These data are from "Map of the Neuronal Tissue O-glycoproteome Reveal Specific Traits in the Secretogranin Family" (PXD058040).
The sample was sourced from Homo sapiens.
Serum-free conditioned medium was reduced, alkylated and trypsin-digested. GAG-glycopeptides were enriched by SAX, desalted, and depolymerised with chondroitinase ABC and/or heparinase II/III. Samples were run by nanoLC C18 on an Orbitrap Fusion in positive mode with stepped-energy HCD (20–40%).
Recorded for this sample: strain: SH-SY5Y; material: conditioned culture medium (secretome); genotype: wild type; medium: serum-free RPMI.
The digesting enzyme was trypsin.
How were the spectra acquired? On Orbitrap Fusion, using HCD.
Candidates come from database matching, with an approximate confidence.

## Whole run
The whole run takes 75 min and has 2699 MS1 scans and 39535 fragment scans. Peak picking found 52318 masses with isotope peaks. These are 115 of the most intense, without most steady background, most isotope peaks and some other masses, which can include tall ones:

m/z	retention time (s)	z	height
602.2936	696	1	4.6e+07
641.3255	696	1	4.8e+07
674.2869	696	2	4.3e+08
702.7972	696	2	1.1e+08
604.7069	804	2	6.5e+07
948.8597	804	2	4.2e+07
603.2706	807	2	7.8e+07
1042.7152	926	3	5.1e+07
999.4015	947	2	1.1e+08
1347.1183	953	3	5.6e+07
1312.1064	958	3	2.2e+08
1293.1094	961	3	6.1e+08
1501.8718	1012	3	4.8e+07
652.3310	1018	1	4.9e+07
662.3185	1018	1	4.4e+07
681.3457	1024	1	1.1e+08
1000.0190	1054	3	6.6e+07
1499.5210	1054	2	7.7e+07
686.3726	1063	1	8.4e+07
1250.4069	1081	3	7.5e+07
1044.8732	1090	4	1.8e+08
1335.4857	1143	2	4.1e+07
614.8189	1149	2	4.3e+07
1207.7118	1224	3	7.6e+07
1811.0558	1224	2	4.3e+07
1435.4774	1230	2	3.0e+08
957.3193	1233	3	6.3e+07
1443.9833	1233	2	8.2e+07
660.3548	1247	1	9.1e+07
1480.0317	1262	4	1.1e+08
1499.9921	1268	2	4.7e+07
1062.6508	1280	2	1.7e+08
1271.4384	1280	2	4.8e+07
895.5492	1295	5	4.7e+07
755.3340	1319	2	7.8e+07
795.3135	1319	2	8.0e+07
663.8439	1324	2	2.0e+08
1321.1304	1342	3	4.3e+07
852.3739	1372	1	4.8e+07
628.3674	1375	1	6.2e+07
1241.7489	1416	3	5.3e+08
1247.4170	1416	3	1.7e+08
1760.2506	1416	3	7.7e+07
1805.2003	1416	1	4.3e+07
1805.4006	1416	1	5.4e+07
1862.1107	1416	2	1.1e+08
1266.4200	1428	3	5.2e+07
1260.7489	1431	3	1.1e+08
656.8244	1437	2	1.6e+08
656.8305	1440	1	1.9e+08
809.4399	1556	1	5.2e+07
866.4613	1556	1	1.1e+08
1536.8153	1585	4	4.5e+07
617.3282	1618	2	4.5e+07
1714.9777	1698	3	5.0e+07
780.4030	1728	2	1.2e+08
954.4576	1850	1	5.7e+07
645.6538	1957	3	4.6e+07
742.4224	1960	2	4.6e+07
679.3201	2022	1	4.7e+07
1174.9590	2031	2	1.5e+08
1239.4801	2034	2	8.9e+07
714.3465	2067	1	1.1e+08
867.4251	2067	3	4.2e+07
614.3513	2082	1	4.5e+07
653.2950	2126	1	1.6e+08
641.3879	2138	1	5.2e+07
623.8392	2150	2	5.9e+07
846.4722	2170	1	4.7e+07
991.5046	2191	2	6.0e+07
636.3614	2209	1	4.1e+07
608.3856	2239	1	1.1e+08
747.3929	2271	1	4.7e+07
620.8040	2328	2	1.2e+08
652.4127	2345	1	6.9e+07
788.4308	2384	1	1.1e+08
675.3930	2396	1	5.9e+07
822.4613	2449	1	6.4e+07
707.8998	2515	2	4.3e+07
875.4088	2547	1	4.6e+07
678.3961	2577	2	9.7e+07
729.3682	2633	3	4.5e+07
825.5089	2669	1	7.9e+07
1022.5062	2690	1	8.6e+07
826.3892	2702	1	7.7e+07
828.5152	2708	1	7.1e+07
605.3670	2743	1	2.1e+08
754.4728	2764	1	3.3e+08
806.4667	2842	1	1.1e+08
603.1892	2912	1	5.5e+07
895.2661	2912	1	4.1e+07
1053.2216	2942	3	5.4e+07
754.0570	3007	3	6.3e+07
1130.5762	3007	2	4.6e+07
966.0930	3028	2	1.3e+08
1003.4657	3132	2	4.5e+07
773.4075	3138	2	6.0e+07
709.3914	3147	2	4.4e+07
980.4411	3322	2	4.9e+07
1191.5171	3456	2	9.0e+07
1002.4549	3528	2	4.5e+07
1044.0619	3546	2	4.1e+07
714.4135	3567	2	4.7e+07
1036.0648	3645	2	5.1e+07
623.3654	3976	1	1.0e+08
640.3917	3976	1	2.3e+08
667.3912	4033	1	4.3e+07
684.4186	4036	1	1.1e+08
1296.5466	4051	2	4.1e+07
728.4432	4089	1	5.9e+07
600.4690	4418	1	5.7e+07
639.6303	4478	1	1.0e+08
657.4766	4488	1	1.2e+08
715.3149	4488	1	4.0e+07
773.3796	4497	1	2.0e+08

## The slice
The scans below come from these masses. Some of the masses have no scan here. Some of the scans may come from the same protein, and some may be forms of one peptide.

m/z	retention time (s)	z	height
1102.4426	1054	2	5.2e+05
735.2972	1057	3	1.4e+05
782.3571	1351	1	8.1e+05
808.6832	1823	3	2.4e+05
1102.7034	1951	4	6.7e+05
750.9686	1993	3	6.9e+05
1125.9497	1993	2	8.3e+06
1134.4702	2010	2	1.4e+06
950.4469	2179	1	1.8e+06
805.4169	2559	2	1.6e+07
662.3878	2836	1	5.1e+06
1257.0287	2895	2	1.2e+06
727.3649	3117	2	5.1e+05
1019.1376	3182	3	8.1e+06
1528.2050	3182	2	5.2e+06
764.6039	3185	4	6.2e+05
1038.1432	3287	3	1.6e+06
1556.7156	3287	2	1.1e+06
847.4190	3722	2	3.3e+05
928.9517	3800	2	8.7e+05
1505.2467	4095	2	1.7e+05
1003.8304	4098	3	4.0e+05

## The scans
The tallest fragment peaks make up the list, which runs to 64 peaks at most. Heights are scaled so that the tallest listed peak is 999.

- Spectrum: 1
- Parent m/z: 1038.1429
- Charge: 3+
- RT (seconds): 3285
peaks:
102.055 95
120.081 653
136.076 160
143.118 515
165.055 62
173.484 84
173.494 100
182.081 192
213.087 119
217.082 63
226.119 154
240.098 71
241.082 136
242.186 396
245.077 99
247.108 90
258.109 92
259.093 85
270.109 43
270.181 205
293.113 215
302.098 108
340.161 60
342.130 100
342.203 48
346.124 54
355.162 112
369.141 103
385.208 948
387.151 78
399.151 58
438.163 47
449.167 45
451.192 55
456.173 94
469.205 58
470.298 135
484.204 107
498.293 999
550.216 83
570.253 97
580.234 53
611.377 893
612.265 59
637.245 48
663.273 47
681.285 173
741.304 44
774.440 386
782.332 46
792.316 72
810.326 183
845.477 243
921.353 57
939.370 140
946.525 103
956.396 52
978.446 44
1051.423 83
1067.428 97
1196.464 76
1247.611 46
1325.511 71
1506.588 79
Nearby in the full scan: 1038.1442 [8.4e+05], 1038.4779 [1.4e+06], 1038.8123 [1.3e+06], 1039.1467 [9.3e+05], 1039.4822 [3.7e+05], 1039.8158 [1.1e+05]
Matched peaks: y1 = 182.081 | y8 = 1051.423 | y13 = 1506.588 | b2 = 270.181 | b3 = 385.208 | b4 = 498.293 | b5 = 611.377 | b6 = 774.440 | b7 = 845.477 | b8 = 946.525 | b11 = 1247.611 | y2-H2O = 293.113 | y4-H2O = 550.216 | a1 = 143.118 | a2 = 242.186 | a4 = 470.298 | internal-PD = 213.087 | internal-TD = 217.082 | internal-PQ = 226.119 | internal-QE-H2O = 240.098 | internal-EE-H2O = 241.082 | internal-DE = 245.077 | internal-QE = 258.109 | internal-EE = 259.093 | internal-DEG = 302.098 | internal-GGPQ = 340.161 | internal-PDE = 342.130 | internal-DIL = 342.203 | internal-TDE = 346.124 | internal-PQE = 355.162 | internal-QEE-H2O = 369.141 | internal-QEE = 387.151 | internal-PDEG = 399.151 | internal-DEGF = 449.167 | internal-PDEGG = 456.173 | internal-PQEE = 484.204 | internal-PQEEQ = 612.265 | internal-PQEEQE = 741.304 | immonium E = 102.055 | immonium F = 120.081 | immonium Y = 136.076
Peptide: (cam)-IVDILYATDEGFVIPDEGGPQEEQEEY (prob. 0.40); alternatively anything else (prob. 0.60)
From: Microtubule-associated protein RP/EB family member 1 (MAPRE1, Q15691), if the peptide is right

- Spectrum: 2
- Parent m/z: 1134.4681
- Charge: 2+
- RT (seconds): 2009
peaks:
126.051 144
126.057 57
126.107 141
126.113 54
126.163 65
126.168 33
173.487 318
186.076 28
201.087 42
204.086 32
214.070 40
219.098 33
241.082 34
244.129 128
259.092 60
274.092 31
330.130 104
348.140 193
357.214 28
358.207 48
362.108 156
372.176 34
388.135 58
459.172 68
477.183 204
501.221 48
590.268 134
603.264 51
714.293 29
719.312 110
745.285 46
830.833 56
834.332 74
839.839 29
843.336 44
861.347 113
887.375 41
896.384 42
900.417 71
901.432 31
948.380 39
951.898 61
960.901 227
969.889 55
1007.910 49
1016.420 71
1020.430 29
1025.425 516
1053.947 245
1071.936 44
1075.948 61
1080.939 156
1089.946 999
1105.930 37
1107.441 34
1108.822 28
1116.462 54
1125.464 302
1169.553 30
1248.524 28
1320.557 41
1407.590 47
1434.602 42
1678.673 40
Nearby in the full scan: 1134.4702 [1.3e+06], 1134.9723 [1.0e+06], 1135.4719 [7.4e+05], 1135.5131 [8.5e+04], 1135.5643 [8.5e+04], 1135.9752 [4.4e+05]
Matched peaks: y2 = 219.098 | y3 = 348.140 | y4 = 477.183 | y5 = 590.268 | y6 = 719.312 | y7 = 834.332 | y11 = 1320.557 | y12 = 1407.590 | y17++ = 969.889 | b6 = 603.264 | b8 = 861.347 | b9 = 948.380 | b12 = 1248.524 | b13 = 1434.602 | b15 = 1678.673 | b15++ = 839.839 | b16++ = 896.384 | b17++ = 960.901 | b18++ = 1025.425 | b19++ = 1089.946 | y2-H2O = 201.087 | y3-H2O = 330.130 | y4-H2O = 459.172 | b7-H2O = 714.293 | b8-H2O = 843.336 | b11-NH3 = 1116.462 | b15-H2O++ = 830.833 | b16-H2O++ = 887.375 | b17-H2O++ = 951.898 | b18-H2O++ = 1016.420 | b19-H2O++ = 1080.939 | precursor-H2O++ = 1125.464 | internal-EE-H2O = 241.082 | internal-KD = 244.129 | internal-EE = 259.092 | internal-ELE = 372.176 | internal-EEE = 388.135 | internal-ELEE = 501.221
Peptide: ESLGSEEESGKDWDELEEEA (prob. 0.99)
From: FACT complex subunit SPT16 (SUPT16H, Q9Y5B9)

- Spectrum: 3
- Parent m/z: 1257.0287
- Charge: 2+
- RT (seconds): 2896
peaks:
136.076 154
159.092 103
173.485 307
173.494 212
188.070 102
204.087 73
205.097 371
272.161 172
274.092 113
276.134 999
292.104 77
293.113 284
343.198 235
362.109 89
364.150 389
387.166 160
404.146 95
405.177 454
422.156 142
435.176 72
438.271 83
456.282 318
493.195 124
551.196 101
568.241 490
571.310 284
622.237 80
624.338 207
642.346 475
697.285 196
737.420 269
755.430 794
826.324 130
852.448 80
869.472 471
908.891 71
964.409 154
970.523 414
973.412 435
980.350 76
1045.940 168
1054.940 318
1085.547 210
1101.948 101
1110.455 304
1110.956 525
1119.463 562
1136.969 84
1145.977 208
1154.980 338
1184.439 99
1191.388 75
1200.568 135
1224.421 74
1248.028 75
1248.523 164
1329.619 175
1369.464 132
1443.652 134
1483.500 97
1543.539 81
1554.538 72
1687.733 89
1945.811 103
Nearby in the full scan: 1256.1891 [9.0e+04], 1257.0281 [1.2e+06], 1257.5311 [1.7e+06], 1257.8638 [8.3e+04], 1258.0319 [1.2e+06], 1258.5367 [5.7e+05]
Matched peaks: y1 = 205.097 | y2 = 276.134 | y3 = 405.177 | y4 = 568.241 | y5 = 697.285 | y6 = 826.324 | y9 = 1184.439 | y12 = 1543.539 | b3 = 272.161 | b4 = 343.198 | b5 = 456.282 | b6 = 571.310 | b7 = 642.346 | b8 = 755.430 | b9 = 869.472 | b10 = 970.523 | b11 = 1085.547 | b12 = 1200.568 | b13 = 1329.619 | b14 = 1443.652 | b16 = 1687.733 | b18 = 1945.811 | y3-H2O = 387.166 | b5-H2O = 438.271 | b7-H2O = 624.338 | b8-H2O = 737.420 | b9-NH3 = 852.448 | precursor-H2O++ = 1248.028 | precursor-NH3++ = 1248.523 | internal-EY = 293.113 | internal-YEA = 364.150 | internal-EEY-H2O = 404.146 | internal-EEY = 422.156 | internal-EYEA = 493.195 | internal-EEEY = 551.196 | immonium Y = 136.076 | immonium W = 159.092
Peptide: SLAALDALNTDDENDEEEYEAW (prob. 0.99)
From: Microfibrillar-associated protein 1 (MFAP1, P55081)

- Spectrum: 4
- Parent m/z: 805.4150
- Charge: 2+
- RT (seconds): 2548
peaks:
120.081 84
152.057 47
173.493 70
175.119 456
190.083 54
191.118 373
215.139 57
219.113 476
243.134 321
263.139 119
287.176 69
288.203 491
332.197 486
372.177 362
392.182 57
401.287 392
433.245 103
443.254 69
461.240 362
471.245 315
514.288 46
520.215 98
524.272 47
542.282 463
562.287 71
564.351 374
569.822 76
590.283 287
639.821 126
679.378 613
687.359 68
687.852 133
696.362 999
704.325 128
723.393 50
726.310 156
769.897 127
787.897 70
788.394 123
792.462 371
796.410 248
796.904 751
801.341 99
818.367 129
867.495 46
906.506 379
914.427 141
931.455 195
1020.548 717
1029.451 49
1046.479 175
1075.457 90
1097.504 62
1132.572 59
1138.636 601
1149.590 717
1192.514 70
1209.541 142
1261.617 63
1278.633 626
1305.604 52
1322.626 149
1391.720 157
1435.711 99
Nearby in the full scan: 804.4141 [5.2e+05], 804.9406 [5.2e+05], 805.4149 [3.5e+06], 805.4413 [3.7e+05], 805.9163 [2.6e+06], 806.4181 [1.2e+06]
Matched peaks: y1 = 175.119 | y2 = 288.203 | y3 = 401.287 | y4 = 564.351 | y5 = 679.378 | y6 = 792.462 | y7 = 906.506 | y8 = 1020.548 | y9 = 1149.590 | y10 = 1278.633 | y10++ = 639.821 | y11 = 1391.720 | y11++ = 696.362 | y12++ = 769.897 | b2 = 219.113 | b3 = 332.197 | b4 = 461.240 | b5 = 590.283 | b6 = 704.325 | b7 = 818.367 | b8 = 931.455 | b9 = 1046.479 | b10 = 1209.541 | b11 = 1322.626 | b12 = 1435.711 | y9-NH3 = 1132.572 | y10-NH3 = 1261.617 | y11-H2O++ = 687.359 | y11-NH3++ = 687.852 | b7-NH3 = 801.341 | b8-NH3 = 914.427 | b9-NH3 = 1029.451 | b10-NH3 = 1192.514 | b11-NH3 = 1305.604 | a2 = 191.118 | a4 = 433.245 | a5 = 562.287 | precursor-H2O++ = 796.410 | precursor-NH3++ = 796.904 | internal-LE-CO = 215.139 | internal-LE = 243.134 | internal-LEE = 372.177 | internal-LDY = 392.182 | immonium F = 120.081
Peptide: AFLEENNLDYIIR (prob. 0.99)
From: Serine/threonine-protein phosphatase 5 (PPP5C, P53041)

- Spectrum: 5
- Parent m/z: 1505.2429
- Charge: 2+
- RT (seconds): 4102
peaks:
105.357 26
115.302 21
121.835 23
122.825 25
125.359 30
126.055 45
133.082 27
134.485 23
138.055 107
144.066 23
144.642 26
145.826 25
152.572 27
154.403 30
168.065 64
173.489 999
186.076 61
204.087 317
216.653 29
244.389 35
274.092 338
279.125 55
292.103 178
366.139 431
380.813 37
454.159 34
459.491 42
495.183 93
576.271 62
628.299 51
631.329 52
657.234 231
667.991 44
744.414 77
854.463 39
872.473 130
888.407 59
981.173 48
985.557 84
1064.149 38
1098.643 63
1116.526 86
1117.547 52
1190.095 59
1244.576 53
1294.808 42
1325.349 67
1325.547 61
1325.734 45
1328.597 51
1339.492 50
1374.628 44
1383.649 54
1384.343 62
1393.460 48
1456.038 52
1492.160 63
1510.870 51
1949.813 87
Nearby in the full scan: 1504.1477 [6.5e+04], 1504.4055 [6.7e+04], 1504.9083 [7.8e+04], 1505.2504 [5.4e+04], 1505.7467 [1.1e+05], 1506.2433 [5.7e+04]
Matched peaks: y5 = 631.329 | y6 = 744.414 | y7 = 872.473 | y8 = 985.557 | y9 = 1098.643 | b5 = 576.271 | b8 = 888.407 | b10 = 1116.526 | b11 = 1244.576 | y7-H2O = 854.463
Peptide: TLM(ox)VDPSQEVQENYNFLLQLQEELL (prob. 0.90)
From: FACT complex subunit SPT16 (SUPT16H, Q9Y5B9)

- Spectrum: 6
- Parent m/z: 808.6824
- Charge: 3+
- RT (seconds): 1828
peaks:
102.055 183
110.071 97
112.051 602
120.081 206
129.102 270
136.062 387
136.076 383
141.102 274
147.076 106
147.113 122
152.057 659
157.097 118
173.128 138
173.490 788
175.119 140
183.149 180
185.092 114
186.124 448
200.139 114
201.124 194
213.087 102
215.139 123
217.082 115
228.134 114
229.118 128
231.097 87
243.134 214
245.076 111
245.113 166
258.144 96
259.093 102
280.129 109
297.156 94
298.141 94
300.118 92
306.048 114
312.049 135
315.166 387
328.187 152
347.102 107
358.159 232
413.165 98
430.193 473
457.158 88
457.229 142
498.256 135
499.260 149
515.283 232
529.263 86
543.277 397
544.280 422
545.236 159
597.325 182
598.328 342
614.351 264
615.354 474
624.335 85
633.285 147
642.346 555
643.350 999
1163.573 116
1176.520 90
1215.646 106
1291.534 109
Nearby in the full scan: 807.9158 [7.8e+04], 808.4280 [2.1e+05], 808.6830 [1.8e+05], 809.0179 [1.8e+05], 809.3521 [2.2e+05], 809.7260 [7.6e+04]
Matched peaks: y1 = 175.119 | y5 = 633.285 | y9 = 1176.520 | y10 = 1291.534 | b2 = 217.082 | a1 = 102.055
Peptide: ESLGSEEESGKDWDELEEEAR (prob. 0.90)
From: FACT complex subunit SPT16 (SUPT16H, Q9Y5B9)

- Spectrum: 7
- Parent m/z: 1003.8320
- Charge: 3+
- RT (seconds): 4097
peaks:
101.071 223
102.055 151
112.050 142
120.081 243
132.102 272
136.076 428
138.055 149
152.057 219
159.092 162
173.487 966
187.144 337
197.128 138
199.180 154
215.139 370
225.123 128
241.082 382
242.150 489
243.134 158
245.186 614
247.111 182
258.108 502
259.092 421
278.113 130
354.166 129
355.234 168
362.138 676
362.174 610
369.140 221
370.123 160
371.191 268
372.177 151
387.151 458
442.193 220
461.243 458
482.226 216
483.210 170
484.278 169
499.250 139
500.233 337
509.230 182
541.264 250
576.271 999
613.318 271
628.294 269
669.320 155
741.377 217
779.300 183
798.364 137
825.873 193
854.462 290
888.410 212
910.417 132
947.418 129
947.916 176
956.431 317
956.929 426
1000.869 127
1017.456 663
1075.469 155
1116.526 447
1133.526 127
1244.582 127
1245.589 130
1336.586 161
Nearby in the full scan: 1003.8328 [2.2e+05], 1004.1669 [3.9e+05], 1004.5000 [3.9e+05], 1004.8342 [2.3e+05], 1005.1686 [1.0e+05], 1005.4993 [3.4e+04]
The same neutral mass as scan 5, at another charge and at about the same time. The peaks in common include that scan's b5, b8, b10 and b11.
Matched peaks: y1 = 132.102 | y2 = 245.186 | b2 = 215.139 | b3 = 362.174 | b4 = 461.243 | b5 = 576.271 | b8 = 888.410 | b9 = 1017.456 | b10 = 1116.526 | b11 = 1244.582 | y5-H2O = 613.318 | y7-H2O = 854.462 | b2-H2O = 197.128 | a2 = 187.144 | internal-EEL-H2O = 354.166 | internal-LLQ = 355.234 | internal-M(ox)VD = 362.138 | internal-QEE-H2O = 369.140 | internal-LQE = 371.191 | internal-EEL = 372.177 | internal-QEE = 387.151 | internal-PSQE = 442.193 | internal-QLQE = 499.250 | internal-LQEE = 500.233 | internal-PSQEV = 541.264 | internal-PSQEVQ = 669.320 | immonium Q = 101.071 | immonium E = 102.055 | immonium F = 120.081 | immonium Y = 136.076 | b11 isotope = 1245.589
Peptide: TLM(ox)VDPSQEVQENYNFLLQLQEELL (prob. 0.90)
From: FACT complex subunit SPT16 (SUPT16H, Q9Y5B9)

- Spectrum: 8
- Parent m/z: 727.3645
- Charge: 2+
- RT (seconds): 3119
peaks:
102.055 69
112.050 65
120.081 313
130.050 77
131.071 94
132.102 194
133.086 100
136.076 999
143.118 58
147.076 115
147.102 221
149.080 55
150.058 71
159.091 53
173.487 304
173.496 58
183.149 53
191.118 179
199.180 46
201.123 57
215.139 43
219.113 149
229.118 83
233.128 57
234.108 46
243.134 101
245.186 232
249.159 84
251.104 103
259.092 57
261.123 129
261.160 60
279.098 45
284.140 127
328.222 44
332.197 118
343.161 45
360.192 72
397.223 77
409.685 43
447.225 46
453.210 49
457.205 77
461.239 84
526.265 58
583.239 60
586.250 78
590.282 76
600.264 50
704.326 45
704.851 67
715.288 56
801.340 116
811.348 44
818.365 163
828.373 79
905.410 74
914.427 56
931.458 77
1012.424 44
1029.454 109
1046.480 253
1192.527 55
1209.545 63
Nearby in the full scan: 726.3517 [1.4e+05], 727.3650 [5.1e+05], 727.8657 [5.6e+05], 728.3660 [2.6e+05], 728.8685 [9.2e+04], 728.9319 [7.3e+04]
Relative to scan 4, the neutral mass is about 156.10 Da lighter. Shared peaks include that scan's b3, b4, b5, b6, b7, b8, b9 and b10. Shifted by that mass: scan 4's y2 to 132.102 (y1 here), y3 to 245.186 (y2 here).
Matched peaks: y1 = 132.102 | y2 = 245.186 | b2 = 219.113 | b3 = 332.197 | b4 = 461.239 | b5 = 590.282 | b6 = 704.326 | b7 = 818.365 | b8 = 931.458 | b9 = 1046.480 | b10 = 1209.545 | b7-NH3 = 801.340 | b8-NH3 = 914.427 | b9-NH3 = 1029.454 | b10-NH3 = 1192.527 | a2 = 191.118 | internal-LD-CO = 201.123 | internal-LE-CO = 215.139 | internal-LD = 229.118 | internal-LE = 243.134 | internal-DY-CO = 251.104 | internal-EE = 259.092 | internal-FL = 261.160 | internal-DY = 279.098 | internal-NLD = 343.161 | internal-NNLD = 457.205 | immonium E = 102.055 | immonium F = 120.081 | immonium Y = 136.076
Peptide: AFLEENNLDYII (prob. 0.99)
From: Serine/threonine-protein phosphatase 5 (PPP5C, P53041)

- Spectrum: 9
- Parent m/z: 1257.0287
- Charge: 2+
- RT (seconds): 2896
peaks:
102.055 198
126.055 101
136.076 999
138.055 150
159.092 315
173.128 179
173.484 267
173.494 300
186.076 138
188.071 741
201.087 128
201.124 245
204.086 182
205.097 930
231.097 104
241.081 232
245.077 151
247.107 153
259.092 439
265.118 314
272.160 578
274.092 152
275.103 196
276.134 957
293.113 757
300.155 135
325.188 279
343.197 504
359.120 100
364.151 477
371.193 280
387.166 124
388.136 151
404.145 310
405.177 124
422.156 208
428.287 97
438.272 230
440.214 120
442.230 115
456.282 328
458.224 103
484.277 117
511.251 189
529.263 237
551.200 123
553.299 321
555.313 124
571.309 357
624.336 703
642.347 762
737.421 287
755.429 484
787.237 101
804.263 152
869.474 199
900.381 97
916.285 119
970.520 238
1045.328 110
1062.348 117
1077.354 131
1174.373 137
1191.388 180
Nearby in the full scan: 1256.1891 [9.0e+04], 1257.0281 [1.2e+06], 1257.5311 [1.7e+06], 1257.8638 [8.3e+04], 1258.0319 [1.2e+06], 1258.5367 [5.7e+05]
Same precursor as scan 3 and at about the same time. Shared peaks include scan 3's b6, b7, b8, b9, b10, y1, y2 and y3.
Matched peaks: y1 = 205.097 | y2 = 276.134 | y3 = 405.177 | b2 = 201.124 | b3 = 272.160 | b4 = 343.197 | b5 = 456.282 | b6 = 571.309 | b7 = 642.347 | b8 = 755.429 | b9 = 869.474 | b10 = 970.520 | y3-H2O = 387.166 | b4-H2O = 325.188 | b5-H2O = 438.272 | b6-H2O = 553.299 | b7-H2O = 624.336 | b8-H2O = 737.421 | a2 = 173.128 | a5 = 428.287 | internal-EA = 201.087 | internal-EE-CO = 231.097 | internal-EE-H2O = 241.081 | internal-DE = 245.077 | internal-EE = 259.092 | internal-EY-CO = 265.118 | internal-EY-H2O = 275.103 | internal-EY = 293.113 | internal-ALD = 300.155 | internal-DEN = 359.120 | internal-YEA = 364.151 | internal-AALD = 371.193 | internal-EEE = 388.136 | internal-EEY-H2O = 404.145 | internal-EEY = 422.156 | internal-EEEY = 551.200 | immonium E = 102.055 | immonium Y = 136.076 | immonium W = 159.092
Peptide: SLAALDALNTDDENDEEEYEAW (prob. 0.99)
From: Microfibrillar-associated protein 1 (MFAP1, P55081)

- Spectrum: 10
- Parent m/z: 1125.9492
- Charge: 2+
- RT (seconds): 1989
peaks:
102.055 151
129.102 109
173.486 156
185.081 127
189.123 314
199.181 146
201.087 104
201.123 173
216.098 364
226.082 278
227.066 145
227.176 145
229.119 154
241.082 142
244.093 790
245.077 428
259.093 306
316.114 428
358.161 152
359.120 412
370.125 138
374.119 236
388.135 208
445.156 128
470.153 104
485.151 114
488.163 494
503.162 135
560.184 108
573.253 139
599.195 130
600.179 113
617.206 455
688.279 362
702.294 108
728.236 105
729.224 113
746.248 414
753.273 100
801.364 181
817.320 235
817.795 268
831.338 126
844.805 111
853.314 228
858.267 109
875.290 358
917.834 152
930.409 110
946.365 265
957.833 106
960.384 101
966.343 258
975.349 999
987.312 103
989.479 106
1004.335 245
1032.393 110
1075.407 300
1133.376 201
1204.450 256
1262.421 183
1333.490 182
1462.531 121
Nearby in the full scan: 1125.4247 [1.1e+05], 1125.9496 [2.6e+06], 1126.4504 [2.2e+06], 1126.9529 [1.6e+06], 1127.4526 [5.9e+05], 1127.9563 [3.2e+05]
Matched peaks: y2 = 189.123 | y9 = 989.479 | b2 = 244.093 | b3 = 359.120 | b4 = 488.163 | b5 = 617.206 | b6 = 746.248 | b7 = 875.290 | b8 = 1004.335 | b9 = 1133.376 | b10 = 1262.421 | b12++ = 753.273 | b13++ = 817.795 | b14++ = 853.314 | b15++ = 917.834 | b16++ = 975.349 | b2-H2O = 226.082 | b2-NH3 = 227.066 | b4-H2O = 470.153 | b5-H2O = 599.195 | b5-NH3 = 600.179 | b6-H2O = 728.236 | b6-NH3 = 729.224 | b7-NH3 = 858.267 | b8-NH3 = 987.312 | b14-NH3++ = 844.805 | b16-H2O++ = 966.343 | a2 = 216.098 | internal-LL-CO = 199.181 | internal-EA = 201.087 | internal-DL-CO = 201.123 | internal-LL = 227.176 | internal-DL = 229.119 | internal-EE-H2O = 241.082 | internal-ED = 245.077 | internal-EE = 259.093 | internal-DEA = 316.114 | internal-EDL = 358.161 | internal-EEE-H2O = 370.125 | internal-EDE = 374.119 | internal-EEE = 388.135 | internal-DEAE = 445.156 | internal-EDEE = 503.162 | immonium E = 102.055
Peptide: NEDEEEEEEEKDEAEDLLG (prob. 0.99)
From: FACT complex subunit SPT16 (SUPT16H, Q9Y5B9)

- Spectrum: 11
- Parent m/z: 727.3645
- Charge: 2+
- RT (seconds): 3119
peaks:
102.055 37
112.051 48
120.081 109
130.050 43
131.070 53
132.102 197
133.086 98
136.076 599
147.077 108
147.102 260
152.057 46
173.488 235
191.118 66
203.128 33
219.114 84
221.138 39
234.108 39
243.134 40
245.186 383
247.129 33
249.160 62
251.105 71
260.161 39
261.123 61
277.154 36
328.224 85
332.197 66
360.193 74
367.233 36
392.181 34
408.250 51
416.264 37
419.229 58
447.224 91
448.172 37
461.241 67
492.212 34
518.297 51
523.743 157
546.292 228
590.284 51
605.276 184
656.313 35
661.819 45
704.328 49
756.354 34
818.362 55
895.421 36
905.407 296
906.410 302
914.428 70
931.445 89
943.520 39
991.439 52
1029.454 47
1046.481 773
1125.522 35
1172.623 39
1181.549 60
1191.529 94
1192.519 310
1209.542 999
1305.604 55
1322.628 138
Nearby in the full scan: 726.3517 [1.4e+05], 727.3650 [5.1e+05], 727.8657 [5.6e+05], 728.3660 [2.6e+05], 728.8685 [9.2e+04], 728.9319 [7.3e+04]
The same precursor as scan 8 and at about the same time. The peaks in common include that scan's b5, b6, b7, b8, b9, b10, y1 and y2.
Matched peaks: y1 = 132.102 | y2 = 245.186 | y3 = 408.250 | b2 = 219.114 | b3 = 332.197 | b4 = 461.241 | b5 = 590.284 | b6 = 704.328 | b7 = 818.362 | b8 = 931.445 | b9 = 1046.481 | b10 = 1209.542 | b11 = 1322.628 | b8-NH3 = 914.428 | b9-NH3 = 1029.454 | b10-H2O = 1191.529 | b10-NH3 = 1192.519 | b11-NH3 = 1305.604 | a2 = 191.118 | a10 = 1181.549 | internal-LE = 243.134 | internal-YI-CO = 249.160 | internal-YI = 277.154 | internal-LDY = 392.181 | immonium E = 102.055 | immonium F = 120.081 | immonium Y = 136.076
Peptide: AFLEENNLDYII (prob. 0.99)
From: Serine/threonine-protein phosphatase 5 (PPP5C, P53041)

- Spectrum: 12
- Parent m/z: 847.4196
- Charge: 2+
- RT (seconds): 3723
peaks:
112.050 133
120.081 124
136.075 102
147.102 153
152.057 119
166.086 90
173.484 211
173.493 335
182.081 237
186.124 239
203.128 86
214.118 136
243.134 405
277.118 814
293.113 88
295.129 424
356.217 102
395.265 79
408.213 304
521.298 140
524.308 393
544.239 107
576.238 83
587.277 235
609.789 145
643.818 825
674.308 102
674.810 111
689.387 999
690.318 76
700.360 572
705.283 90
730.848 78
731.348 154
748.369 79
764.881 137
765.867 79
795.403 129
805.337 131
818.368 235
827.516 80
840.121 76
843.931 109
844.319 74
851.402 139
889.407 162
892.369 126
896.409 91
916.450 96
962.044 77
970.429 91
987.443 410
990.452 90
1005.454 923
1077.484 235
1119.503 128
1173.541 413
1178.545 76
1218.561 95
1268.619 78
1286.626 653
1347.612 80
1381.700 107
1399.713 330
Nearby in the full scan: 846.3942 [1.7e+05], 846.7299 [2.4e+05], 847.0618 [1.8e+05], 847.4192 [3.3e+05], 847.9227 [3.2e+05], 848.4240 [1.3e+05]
Matched peaks: y1 = 166.086 | y2 = 295.129 | y3 = 408.213 | y4 = 521.298 | y6 = 689.387 | b7 = 805.337 | b8 = 892.369 | b9 = 1005.454 | b11 = 1173.541 | b12 = 1286.626 | b13 = 1399.713 | y2-H2O = 277.118 | b9-H2O = 987.443 | b12-H2O = 1268.619 | b13-H2O = 1381.700 | internal-LE = 243.134 | internal-LLE = 356.217 | internal-LPAL = 395.265 | internal-PALLE = 524.308 | immonium F = 120.081
Peptide: IGDQEFDSLPALLEF (prob. 0.99)
From: Adapter molecule crk (CRK, P46108)

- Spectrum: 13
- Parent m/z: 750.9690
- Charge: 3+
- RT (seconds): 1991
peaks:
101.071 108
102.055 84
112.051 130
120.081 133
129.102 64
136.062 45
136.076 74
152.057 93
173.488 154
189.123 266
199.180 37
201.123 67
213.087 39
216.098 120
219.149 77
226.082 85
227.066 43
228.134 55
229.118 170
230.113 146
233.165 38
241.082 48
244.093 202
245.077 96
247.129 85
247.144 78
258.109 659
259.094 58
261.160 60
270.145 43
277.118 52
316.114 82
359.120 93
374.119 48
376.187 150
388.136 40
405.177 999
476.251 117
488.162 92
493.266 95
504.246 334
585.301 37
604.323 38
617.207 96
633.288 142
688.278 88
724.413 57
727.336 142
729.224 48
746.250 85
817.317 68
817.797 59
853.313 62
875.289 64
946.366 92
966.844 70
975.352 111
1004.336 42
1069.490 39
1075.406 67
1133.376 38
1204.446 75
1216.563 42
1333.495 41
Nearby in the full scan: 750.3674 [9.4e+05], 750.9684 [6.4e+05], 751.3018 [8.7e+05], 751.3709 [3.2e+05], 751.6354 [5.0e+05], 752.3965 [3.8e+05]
Same neutral mass as scan 10, at another charge and at about the same time. Recurring here: that scan's b6, b7, b8, b9, b13++, b14++, b16++ and y2.
Matched peaks: y2 = 189.123 | b2 = 244.093 | b3 = 359.120 | b4 = 488.162 | b5 = 617.207 | b6 = 746.250 | b7 = 875.289 | b8 = 1004.336 | b9 = 1133.376 | b13++ = 817.797 | b14++ = 853.313 | b16++ = 975.352 | b2-H2O = 226.082 | b2-NH3 = 227.066 | b6-NH3 = 729.224 | b16-NH3++ = 966.844 | a2 = 216.098 | internal-DEA = 316.114 | internal-EDE = 374.119 | internal-EEE = 388.136 | immonium E = 102.055
Peptide: NEDEEEEEEEKDEAEDLLG (prob. 0.99)
From: FACT complex subunit SPT16 (SUPT16H, Q9Y5B9)

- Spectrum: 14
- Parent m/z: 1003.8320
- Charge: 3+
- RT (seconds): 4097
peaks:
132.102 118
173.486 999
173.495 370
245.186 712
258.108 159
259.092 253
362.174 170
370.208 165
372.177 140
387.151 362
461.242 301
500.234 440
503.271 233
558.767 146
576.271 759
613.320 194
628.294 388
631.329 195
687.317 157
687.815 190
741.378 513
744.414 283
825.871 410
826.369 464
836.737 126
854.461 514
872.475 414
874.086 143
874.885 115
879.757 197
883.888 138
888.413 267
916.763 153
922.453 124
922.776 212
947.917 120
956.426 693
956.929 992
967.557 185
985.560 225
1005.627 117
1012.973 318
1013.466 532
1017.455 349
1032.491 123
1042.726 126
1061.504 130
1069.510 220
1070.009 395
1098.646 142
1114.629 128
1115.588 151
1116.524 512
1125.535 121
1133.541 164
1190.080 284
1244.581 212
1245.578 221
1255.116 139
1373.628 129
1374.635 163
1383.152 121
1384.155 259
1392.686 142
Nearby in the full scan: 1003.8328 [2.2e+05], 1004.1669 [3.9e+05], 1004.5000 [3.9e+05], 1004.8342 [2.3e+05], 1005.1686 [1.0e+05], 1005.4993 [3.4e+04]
Same precursor as scan 7 and at about the same time. Recurring here: scan 7's b4, b5, b8, b9, b10, b11, y1 and y2.
Matched peaks: y1 = 132.102 | y2 = 245.186 | y4 = 503.271 | y5 = 631.329 | y6 = 744.414 | y7 = 872.475 | y8 = 985.560 | y9 = 1098.646 | b3 = 362.174 | b4 = 461.242 | b5 = 576.271 | b8 = 888.413 | b9 = 1017.455 | b10 = 1116.524 | b11 = 1244.581 | b12 = 1373.628 | y5-H2O = 613.320 | y7-H2O = 854.461 | internal-QLQ = 370.208 | internal-EEL = 372.177 | internal-QEE = 387.151 | internal-LQEE = 500.234 | b11 isotope = 1245.578 | b12 isotope = 1374.635
Peptide: TLM(ox)VDPSQEVQENYNFLLQLQEELL (prob. 0.99)
From: FACT complex subunit SPT16 (SUPT16H, Q9Y5B9)

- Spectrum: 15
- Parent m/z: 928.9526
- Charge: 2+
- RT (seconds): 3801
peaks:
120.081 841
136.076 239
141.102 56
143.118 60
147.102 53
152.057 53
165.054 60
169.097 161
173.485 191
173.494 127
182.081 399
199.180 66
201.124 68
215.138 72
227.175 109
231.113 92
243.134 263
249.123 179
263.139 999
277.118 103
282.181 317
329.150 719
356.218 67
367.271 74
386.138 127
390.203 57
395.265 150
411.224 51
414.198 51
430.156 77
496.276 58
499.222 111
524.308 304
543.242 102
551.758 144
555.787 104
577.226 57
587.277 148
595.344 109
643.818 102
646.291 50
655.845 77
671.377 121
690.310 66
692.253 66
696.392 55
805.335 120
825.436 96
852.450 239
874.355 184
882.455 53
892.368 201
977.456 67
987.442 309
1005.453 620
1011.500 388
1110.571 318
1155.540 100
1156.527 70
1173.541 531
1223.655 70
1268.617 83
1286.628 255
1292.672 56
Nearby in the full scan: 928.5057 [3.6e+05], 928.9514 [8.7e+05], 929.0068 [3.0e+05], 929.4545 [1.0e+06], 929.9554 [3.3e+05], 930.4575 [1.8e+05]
Against scan 12, this peptide measures about 163.07 Da heavier. The peaks in common include scan 12's b7, b8, b9, b11 and b12. Shifted by that mass: that scan's y1 to 329.150 (y2 here), y6 to 852.450 (y7 here).
Matched peaks: y1 = 182.081 | y2 = 329.150 | y7 = 852.450 | b4 = 414.198 | b5 = 543.242 | b6 = 690.310 | b7 = 805.335 | b8 = 892.368 | b9 = 1005.453 | b11 = 1173.541 | b12 = 1286.628 | b8-H2O = 874.355 | b9-H2O = 987.442 | b11-H2O = 1155.540 | b12-H2O = 1268.617 | a2 = 143.118 | a9 = 977.456 | internal-PA-CO = 141.102 | internal-PA = 169.097 | internal-LL-CO = 199.180 | internal-SL = 201.124 | internal-LE-CO = 215.138 | internal-LL = 227.175 | internal-LE = 243.134 | internal-EF-CO = 249.123 | internal-EF = 277.118 | internal-LPA = 282.181 | internal-LLE = 356.218 | internal-LEF = 390.203 | internal-LPAL = 395.265 | internal-GDQE = 430.156 | internal-PALLE = 524.308 | internal-PALLEF = 671.377 | immonium F = 120.081 | immonium Y = 136.076
Peptide: IGDQEFDSLPALLEFY (prob. 0.99)
From: Adapter molecule crk (CRK, P46108)

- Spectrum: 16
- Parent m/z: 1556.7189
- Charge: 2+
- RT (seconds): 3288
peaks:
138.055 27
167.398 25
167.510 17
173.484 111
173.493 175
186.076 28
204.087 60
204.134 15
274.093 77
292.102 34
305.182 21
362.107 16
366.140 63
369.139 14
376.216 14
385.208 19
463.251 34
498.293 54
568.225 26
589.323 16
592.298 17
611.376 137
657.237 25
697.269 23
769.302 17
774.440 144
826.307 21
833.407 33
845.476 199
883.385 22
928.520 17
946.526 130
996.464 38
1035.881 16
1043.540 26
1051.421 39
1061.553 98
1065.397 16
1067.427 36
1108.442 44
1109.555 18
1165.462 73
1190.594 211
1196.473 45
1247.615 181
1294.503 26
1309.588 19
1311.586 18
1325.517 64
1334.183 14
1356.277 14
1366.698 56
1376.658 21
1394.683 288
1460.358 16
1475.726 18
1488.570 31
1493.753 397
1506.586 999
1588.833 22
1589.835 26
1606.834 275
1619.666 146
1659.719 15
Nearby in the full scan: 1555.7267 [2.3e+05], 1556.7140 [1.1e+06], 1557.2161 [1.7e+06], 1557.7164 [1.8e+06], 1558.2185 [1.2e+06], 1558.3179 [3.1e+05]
Matched peaks: y4 = 568.225 | y5 = 697.269 | y6 = 826.307 | y8 = 1051.421 | y9 = 1108.442 | y10 = 1165.462 | y11 = 1294.503 | y13 = 1506.586 | y14 = 1619.666 | b3 = 385.208 | b4 = 498.293 | b5 = 611.376 | b6 = 774.440 | b7 = 845.476 | b8 = 946.526 | b9 = 1061.553 | b10 = 1190.594 | b11 = 1247.615 | b12 = 1394.683 | b13 = 1493.753 | b14 = 1606.834 | y13-H2O = 1488.570 | b8-H2O = 928.520 | b9-H2O = 1043.540 | b14-H2O = 1588.833 | b14-H2O isotope = 1589.835
Peptide: (cam)-IVDILYATDEGFVIPDEGGPQEEQEEY (prob. 0.75); alternatively anything else (prob. 0.25)
From: Microtubule-associated protein RP/EB family member 1 (MAPRE1, Q15691), if the peptide is right

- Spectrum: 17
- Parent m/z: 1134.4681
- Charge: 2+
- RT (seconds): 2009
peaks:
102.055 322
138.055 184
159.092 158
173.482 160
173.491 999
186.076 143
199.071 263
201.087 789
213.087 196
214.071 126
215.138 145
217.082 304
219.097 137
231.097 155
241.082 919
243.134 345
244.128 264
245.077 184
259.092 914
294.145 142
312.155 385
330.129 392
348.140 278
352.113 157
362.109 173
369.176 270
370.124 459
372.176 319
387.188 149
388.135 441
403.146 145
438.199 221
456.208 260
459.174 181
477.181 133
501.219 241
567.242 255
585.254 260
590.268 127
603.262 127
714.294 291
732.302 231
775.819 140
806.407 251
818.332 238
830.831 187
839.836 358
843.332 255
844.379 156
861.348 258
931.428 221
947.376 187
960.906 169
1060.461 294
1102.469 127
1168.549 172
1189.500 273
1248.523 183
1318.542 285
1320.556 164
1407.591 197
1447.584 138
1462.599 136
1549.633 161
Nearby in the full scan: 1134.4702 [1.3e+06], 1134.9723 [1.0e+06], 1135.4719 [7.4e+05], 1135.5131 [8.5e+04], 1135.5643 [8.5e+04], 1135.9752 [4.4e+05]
Same precursor as scan 2 and at about the same time. Shared peaks include scan 2's b15++, b17++, y2, y3, y4, y5, y11 and y12.
Matched peaks: y2 = 219.097 | y3 = 348.140 | y4 = 477.181 | y5 = 590.268 | y11 = 1320.556 | y12 = 1407.591 | b2 = 217.082 | b4 = 387.188 | b6 = 603.262 | b7 = 732.302 | b8 = 861.348 | b12 = 1248.523 | b14 = 1549.633 | b15++ = 839.836 | b17++ = 960.906 | y2-H2O = 201.087 | y3-H2O = 330.129 | y4-H2O = 459.174 | b2-H2O = 199.071 | b3-H2O = 312.155 | b4-H2O = 369.176 | b5-H2O = 456.208 | b6-H2O = 585.254 | b7-H2O = 714.294 | b8-H2O = 843.332 | b15-H2O++ = 830.831 | a1 = 102.055 | internal-EL-CO = 215.138 | internal-EE-CO = 231.097 | internal-EE-H2O = 241.082 | internal-EL = 243.134 | internal-KD = 244.128 | internal-DE = 245.077 | internal-EE = 259.092 | internal-EEE-H2O = 370.124 | internal-ELE = 372.176 | internal-EEE = 388.135 | internal-GSEE = 403.146 | internal-ELEE = 501.219 | immonium W = 159.092
Peptide: ESLGSEEESGKDWDELEEEA (prob. 0.99)
From: FACT complex subunit SPT16 (SUPT16H, Q9Y5B9)

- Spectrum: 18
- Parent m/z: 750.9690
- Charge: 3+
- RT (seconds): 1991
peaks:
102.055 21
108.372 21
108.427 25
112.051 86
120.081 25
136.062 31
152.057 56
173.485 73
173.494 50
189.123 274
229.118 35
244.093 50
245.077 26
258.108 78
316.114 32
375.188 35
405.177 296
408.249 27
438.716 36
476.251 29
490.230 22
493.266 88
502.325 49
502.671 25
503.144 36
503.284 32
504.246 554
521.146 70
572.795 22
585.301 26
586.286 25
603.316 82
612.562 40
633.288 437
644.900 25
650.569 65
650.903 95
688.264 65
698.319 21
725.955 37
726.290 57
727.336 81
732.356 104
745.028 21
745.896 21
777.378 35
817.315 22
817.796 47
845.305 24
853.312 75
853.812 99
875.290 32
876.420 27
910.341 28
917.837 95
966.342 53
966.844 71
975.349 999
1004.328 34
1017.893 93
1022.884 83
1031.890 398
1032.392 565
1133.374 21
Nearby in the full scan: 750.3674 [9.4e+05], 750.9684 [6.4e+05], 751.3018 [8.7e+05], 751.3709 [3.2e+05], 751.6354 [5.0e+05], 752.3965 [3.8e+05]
Same precursor as scan 13 and at about the same time. The peaks in common include scan 13's b2, b7, b8, b9, b13++, b14++, b16++ and y2.
Matched peaks: y2 = 189.123 | b2 = 244.093 | b7 = 875.290 | b8 = 1004.328 | b9 = 1133.374 | b13++ = 817.796 | b14++ = 853.312 | b15++ = 917.837 | b16++ = 975.349 | b17++ = 1031.890 | b16-H2O++ = 966.342 | b17-H2O++ = 1022.884 | internal-DEA = 316.114 | immonium E = 102.055 | b14++ isotope = 853.812 | b16-H2O++ isotope = 966.844 | b17++ isotope = 1032.392
Peptide: NEDEEEEEEEKDEAEDLLG (prob. 0.99)
From: FACT complex subunit SPT16 (SUPT16H, Q9Y5B9)

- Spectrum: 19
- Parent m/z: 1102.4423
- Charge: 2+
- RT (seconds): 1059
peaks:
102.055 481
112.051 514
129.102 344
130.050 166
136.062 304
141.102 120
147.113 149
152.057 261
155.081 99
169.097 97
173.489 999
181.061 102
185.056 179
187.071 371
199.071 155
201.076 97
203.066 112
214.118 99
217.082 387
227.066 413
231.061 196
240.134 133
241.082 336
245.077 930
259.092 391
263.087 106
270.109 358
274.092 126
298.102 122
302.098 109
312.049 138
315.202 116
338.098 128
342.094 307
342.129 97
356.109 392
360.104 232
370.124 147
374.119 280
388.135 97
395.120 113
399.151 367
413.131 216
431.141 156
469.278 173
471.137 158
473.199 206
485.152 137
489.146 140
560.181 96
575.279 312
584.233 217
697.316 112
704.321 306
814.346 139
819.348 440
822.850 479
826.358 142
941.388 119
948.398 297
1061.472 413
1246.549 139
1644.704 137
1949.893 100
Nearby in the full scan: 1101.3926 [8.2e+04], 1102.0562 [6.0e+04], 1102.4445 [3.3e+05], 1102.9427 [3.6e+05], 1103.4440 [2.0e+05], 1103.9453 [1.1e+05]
Matched peaks: y1 = 147.113 | y5 = 575.279 | y6 = 704.321 | y7 = 819.348 | y8 = 948.398 | y9 = 1061.472 | y11 = 1246.549 | y15 = 1644.704 | y15++ = 822.850 | b2 = 245.077 | b3 = 374.119 | b4 = 431.141 | b5 = 560.181 | y1-H2O = 129.102 | y15-NH3++ = 814.346 | b2-H2O = 227.066 | b3-H2O = 356.109 | b4-H2O = 413.131 | a1 = 102.055 | a2 = 217.082 | internal-PG = 155.081 | internal-EG = 187.071 | internal-PGD = 270.109 | internal-DEG = 302.098 | internal-EPGD = 399.151 | internal-PGDEGQ = 584.233
Peptide: EDEGEPGDEGQLEDEGNQEK (prob. 0.99)
From: Transcription elongation factor A protein-like 5 (TCEAL5, Q5H9L2)

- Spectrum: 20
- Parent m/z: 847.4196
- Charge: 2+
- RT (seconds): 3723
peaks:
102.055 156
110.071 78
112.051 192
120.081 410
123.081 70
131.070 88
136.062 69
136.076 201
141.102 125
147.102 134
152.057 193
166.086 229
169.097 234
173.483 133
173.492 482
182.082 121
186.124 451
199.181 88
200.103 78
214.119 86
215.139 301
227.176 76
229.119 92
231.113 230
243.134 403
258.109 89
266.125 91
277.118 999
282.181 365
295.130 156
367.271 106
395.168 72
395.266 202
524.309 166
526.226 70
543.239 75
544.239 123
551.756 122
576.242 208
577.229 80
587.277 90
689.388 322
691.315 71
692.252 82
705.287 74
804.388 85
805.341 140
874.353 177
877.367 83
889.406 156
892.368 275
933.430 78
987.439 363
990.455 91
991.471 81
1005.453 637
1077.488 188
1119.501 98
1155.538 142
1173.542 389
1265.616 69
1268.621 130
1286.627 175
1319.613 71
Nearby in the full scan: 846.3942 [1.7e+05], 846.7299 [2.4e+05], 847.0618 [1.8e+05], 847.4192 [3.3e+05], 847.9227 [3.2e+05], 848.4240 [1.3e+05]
The same precursor as scan 12 and at about the same time. Shared peaks include that scan's b7, b8, b9, b11, b12, y1, y2 and y6.
Matched peaks: y1 = 166.086 | y2 = 295.130 | y6 = 689.388 | b5 = 543.239 | b7 = 805.341 | b8 = 892.368 | b9 = 1005.453 | b11 = 1173.542 | b12 = 1286.627 | y2-H2O = 277.118 | b8-H2O = 874.353 | b9-H2O = 987.439 | b11-H2O = 1155.538 | b12-H2O = 1268.621 | internal-LPA = 282.181 | internal-LPAL = 395.266 | internal-PALLE = 524.309 | immonium E = 102.055 | immonium F = 120.081
Peptide: IGDQEFDSLPALLEF (prob. 0.99)
From: Adapter molecule crk (CRK, P46108)

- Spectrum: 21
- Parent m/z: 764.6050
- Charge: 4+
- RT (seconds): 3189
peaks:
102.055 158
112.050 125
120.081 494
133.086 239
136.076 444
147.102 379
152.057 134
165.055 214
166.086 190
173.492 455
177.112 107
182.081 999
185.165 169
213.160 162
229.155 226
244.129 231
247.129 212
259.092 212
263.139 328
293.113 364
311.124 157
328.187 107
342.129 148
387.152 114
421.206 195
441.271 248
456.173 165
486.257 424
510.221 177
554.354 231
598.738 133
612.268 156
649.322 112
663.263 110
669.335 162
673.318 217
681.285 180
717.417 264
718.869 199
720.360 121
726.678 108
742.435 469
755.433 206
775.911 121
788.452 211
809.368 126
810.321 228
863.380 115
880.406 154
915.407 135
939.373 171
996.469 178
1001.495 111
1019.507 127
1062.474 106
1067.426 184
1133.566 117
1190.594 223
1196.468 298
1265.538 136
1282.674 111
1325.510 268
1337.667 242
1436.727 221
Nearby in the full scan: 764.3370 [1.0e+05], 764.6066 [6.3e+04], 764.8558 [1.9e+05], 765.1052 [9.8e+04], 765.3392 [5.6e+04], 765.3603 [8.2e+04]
Matched peaks: y1 = 182.081 | y2 = 311.124 | b2 = 213.160 | b3 = 328.187 | b4 = 441.271 | b5 = 554.354 | b6 = 717.417 | b7 = 788.452 | b10 = 1133.566 | b11 = 1190.594 | b12 = 1337.667 | b13 = 1436.727 | y2-H2O = 293.113 | a2 = 185.165 | internal-PDE = 342.129 | internal-QEE = 387.152 | internal-PDEGG = 456.173 | immonium E = 102.055 | immonium F = 120.081 | immonium Y = 136.076
Peptide: IVDILYATDEGFVIPDEGGPQEEQEEY (prob. 0.90)
From: Microtubule-associated protein RP/EB family member 1 (MAPRE1, Q15691)

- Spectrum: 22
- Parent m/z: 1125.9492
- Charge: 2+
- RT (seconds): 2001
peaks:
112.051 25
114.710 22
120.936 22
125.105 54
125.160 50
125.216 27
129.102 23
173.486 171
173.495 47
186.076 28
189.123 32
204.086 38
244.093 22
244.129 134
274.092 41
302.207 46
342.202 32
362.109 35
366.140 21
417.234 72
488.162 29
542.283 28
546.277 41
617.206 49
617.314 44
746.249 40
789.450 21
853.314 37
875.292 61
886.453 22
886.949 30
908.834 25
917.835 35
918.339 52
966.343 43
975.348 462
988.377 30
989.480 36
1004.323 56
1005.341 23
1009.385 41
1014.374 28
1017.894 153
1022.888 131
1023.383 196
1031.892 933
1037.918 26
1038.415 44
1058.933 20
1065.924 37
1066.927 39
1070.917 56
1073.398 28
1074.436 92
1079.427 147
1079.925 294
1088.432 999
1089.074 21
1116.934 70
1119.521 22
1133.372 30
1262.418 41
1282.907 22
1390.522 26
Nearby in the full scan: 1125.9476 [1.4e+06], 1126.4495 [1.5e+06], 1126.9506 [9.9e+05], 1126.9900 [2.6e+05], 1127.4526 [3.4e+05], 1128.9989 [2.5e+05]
Same precursor as scan 10 and at about the same time. Recurring here: that scan's b7, b9, b10, b14++, b15++, b16++, y2 and y9.
Matched peaks: y2 = 189.123 | y3 = 302.207 | y4 = 417.234 | y5 = 546.277 | y6 = 617.314 | y9 = 989.480 | b2 = 244.093 | b4 = 488.162 | b5 = 617.206 | b6 = 746.249 | b7 = 875.292 | b9 = 1133.372 | b10 = 1262.418 | b11 = 1390.522 | b14++ = 853.314 | b15++ = 917.835 | b16++ = 975.348 | b17++ = 1031.892 | b18++ = 1088.432 | b15-H2O++ = 908.834 | b16-H2O++ = 966.343 | b17-H2O++ = 1022.888 | b17-NH3++ = 1023.383 | b18-H2O++ = 1079.427 | b18-NH3++ = 1079.925 | precursor-H2O++ = 1116.934 | internal-KD = 244.129 | internal-DLL = 342.202 | b15++ isotope = 918.339
Peptide: NEDEEEEEEEKDEAEDLLG (prob. 0.99)
From: FACT complex subunit SPT16 (SUPT16H, Q9Y5B9)

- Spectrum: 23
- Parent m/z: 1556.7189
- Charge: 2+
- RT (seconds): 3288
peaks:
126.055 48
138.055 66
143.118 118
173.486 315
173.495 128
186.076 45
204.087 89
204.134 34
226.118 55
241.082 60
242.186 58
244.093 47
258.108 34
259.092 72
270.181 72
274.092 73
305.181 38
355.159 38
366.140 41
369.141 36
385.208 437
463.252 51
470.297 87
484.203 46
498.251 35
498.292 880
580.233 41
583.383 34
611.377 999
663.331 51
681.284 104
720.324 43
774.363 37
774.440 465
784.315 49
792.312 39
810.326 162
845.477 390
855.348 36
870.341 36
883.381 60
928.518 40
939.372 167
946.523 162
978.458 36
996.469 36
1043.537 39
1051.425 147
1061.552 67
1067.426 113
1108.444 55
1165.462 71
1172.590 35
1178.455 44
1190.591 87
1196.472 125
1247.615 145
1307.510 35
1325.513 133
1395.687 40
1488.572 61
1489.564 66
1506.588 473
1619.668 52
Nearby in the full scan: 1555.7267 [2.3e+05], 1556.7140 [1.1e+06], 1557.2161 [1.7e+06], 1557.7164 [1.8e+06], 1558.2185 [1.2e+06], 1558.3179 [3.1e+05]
Relative to scan 21, the neutral mass is about 57.03 Da heavier. Moved by the same mass: that scan's b4 to 498.292, b5 to 611.377, b6 to 774.440, b7 to 845.477, b10 to 1190.591.
Matched peaks: y8 = 1051.425 | y9 = 1108.444 | y10 = 1165.462 | y13 = 1506.588 | y14 = 1619.668 | b2 = 270.181 | b3 = 385.208 | b4 = 498.292 | b5 = 611.377 | b6 = 774.440 | b7 = 845.477 | b8 = 946.523 | b9 = 1061.552 | b10 = 1190.591 | b11 = 1247.615 | y13-H2O = 1488.572 | y13-NH3 = 1489.564 | b8-H2O = 928.518 | b9-H2O = 1043.537 | b10-H2O = 1172.590 | a1 = 143.118 | a2 = 242.186 | a4 = 470.297 | a5 = 583.383 | internal-PQ = 226.118 | internal-EE-H2O = 241.082 | internal-EGG = 244.093 | internal-QE = 258.108 | internal-EE = 259.092 | internal-PQE = 355.159 | internal-PQEE = 484.203
Peptide: (cam)-IVDILYATDEGFVIPDEGGPQEEQEEY (prob. 0.75); alternatively anything else (prob. 0.25)
From: Microtubule-associated protein RP/EB family member 1 (MAPRE1, Q15691), if the peptide is right

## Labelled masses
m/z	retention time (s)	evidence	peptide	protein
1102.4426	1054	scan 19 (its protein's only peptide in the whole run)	EDEGEPGDEGQLEDEGNQEK	TCEAL5 (rests on one peptide)
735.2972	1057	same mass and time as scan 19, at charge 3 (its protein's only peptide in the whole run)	EDEGEPGDEGQLEDEGNQEK	TCEAL5 (rests on one peptide)
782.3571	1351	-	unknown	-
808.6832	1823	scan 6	ESLGSEEESGKDWDELEEEAR	SUPT16H
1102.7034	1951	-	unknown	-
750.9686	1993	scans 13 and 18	NEDEEEEEEEKDEAEDLLG	SUPT16H
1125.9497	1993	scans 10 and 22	NEDEEEEEEEKDEAEDLLG	SUPT16H
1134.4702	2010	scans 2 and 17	ESLGSEEESGKDWDELEEEA	SUPT16H
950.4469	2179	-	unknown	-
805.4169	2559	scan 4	AFLEENNLDYIIR	PPP5C
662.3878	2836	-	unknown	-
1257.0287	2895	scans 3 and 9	SLAALDALNTDDENDEEEYEAW	MFAP1
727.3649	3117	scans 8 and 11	AFLEENNLDYII	PPP5C
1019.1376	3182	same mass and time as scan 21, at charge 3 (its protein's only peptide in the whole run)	IVDILYATDEGFVIPDEGGPQEEQEEY	MAPRE1 (rests on one peptide)
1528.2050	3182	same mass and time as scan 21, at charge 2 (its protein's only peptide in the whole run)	IVDILYATDEGFVIPDEGGPQEEQEEY	MAPRE1 (rests on one peptide)
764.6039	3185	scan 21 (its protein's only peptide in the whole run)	IVDILYATDEGFVIPDEGGPQEEQEEY	MAPRE1 (rests on one peptide)
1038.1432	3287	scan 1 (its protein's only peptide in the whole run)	(cam)-IVDILYATDEGFVIPDEGGPQEEQEEY (only a guess)	MAPRE1, if the peptide is right (rests on one peptide)
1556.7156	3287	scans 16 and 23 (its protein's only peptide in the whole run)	(cam)-IVDILYATDEGFVIPDEGGPQEEQEEY (uncertain)	MAPRE1, if the peptide is right (rests on one peptide)
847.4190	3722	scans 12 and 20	IGDQEFDSLPALLEF	CRK
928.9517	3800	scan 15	IGDQEFDSLPALLEFY	CRK
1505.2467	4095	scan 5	TLM(ox)VDPSQEVQENYNFLLQLQEELL	SUPT16H
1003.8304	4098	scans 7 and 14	TLM(ox)VDPSQEVQENYNFLLQLQEELL	SUPT16H

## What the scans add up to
- Scans 2, 5, 6, 7, 10, 13, 14, 17, 18 and 22: 4 peptides of FACT complex subunit SPT16 (SUPT16H, Q9Y5B9). These scans cover residues 289-313, 434-452 and 978-998 of its 1047 residues.
- Scans 4, 8 and 11: 2 peptides of Serine/threonine-protein phosphatase 5 (PPP5C, P53041). These scans cover residues 413-425 of its 499 residues.
- Scans 12, 15 and 20: 2 peptides of Adapter molecule crk (CRK, P46108). These scans cover residues 89-104 of its 304 residues.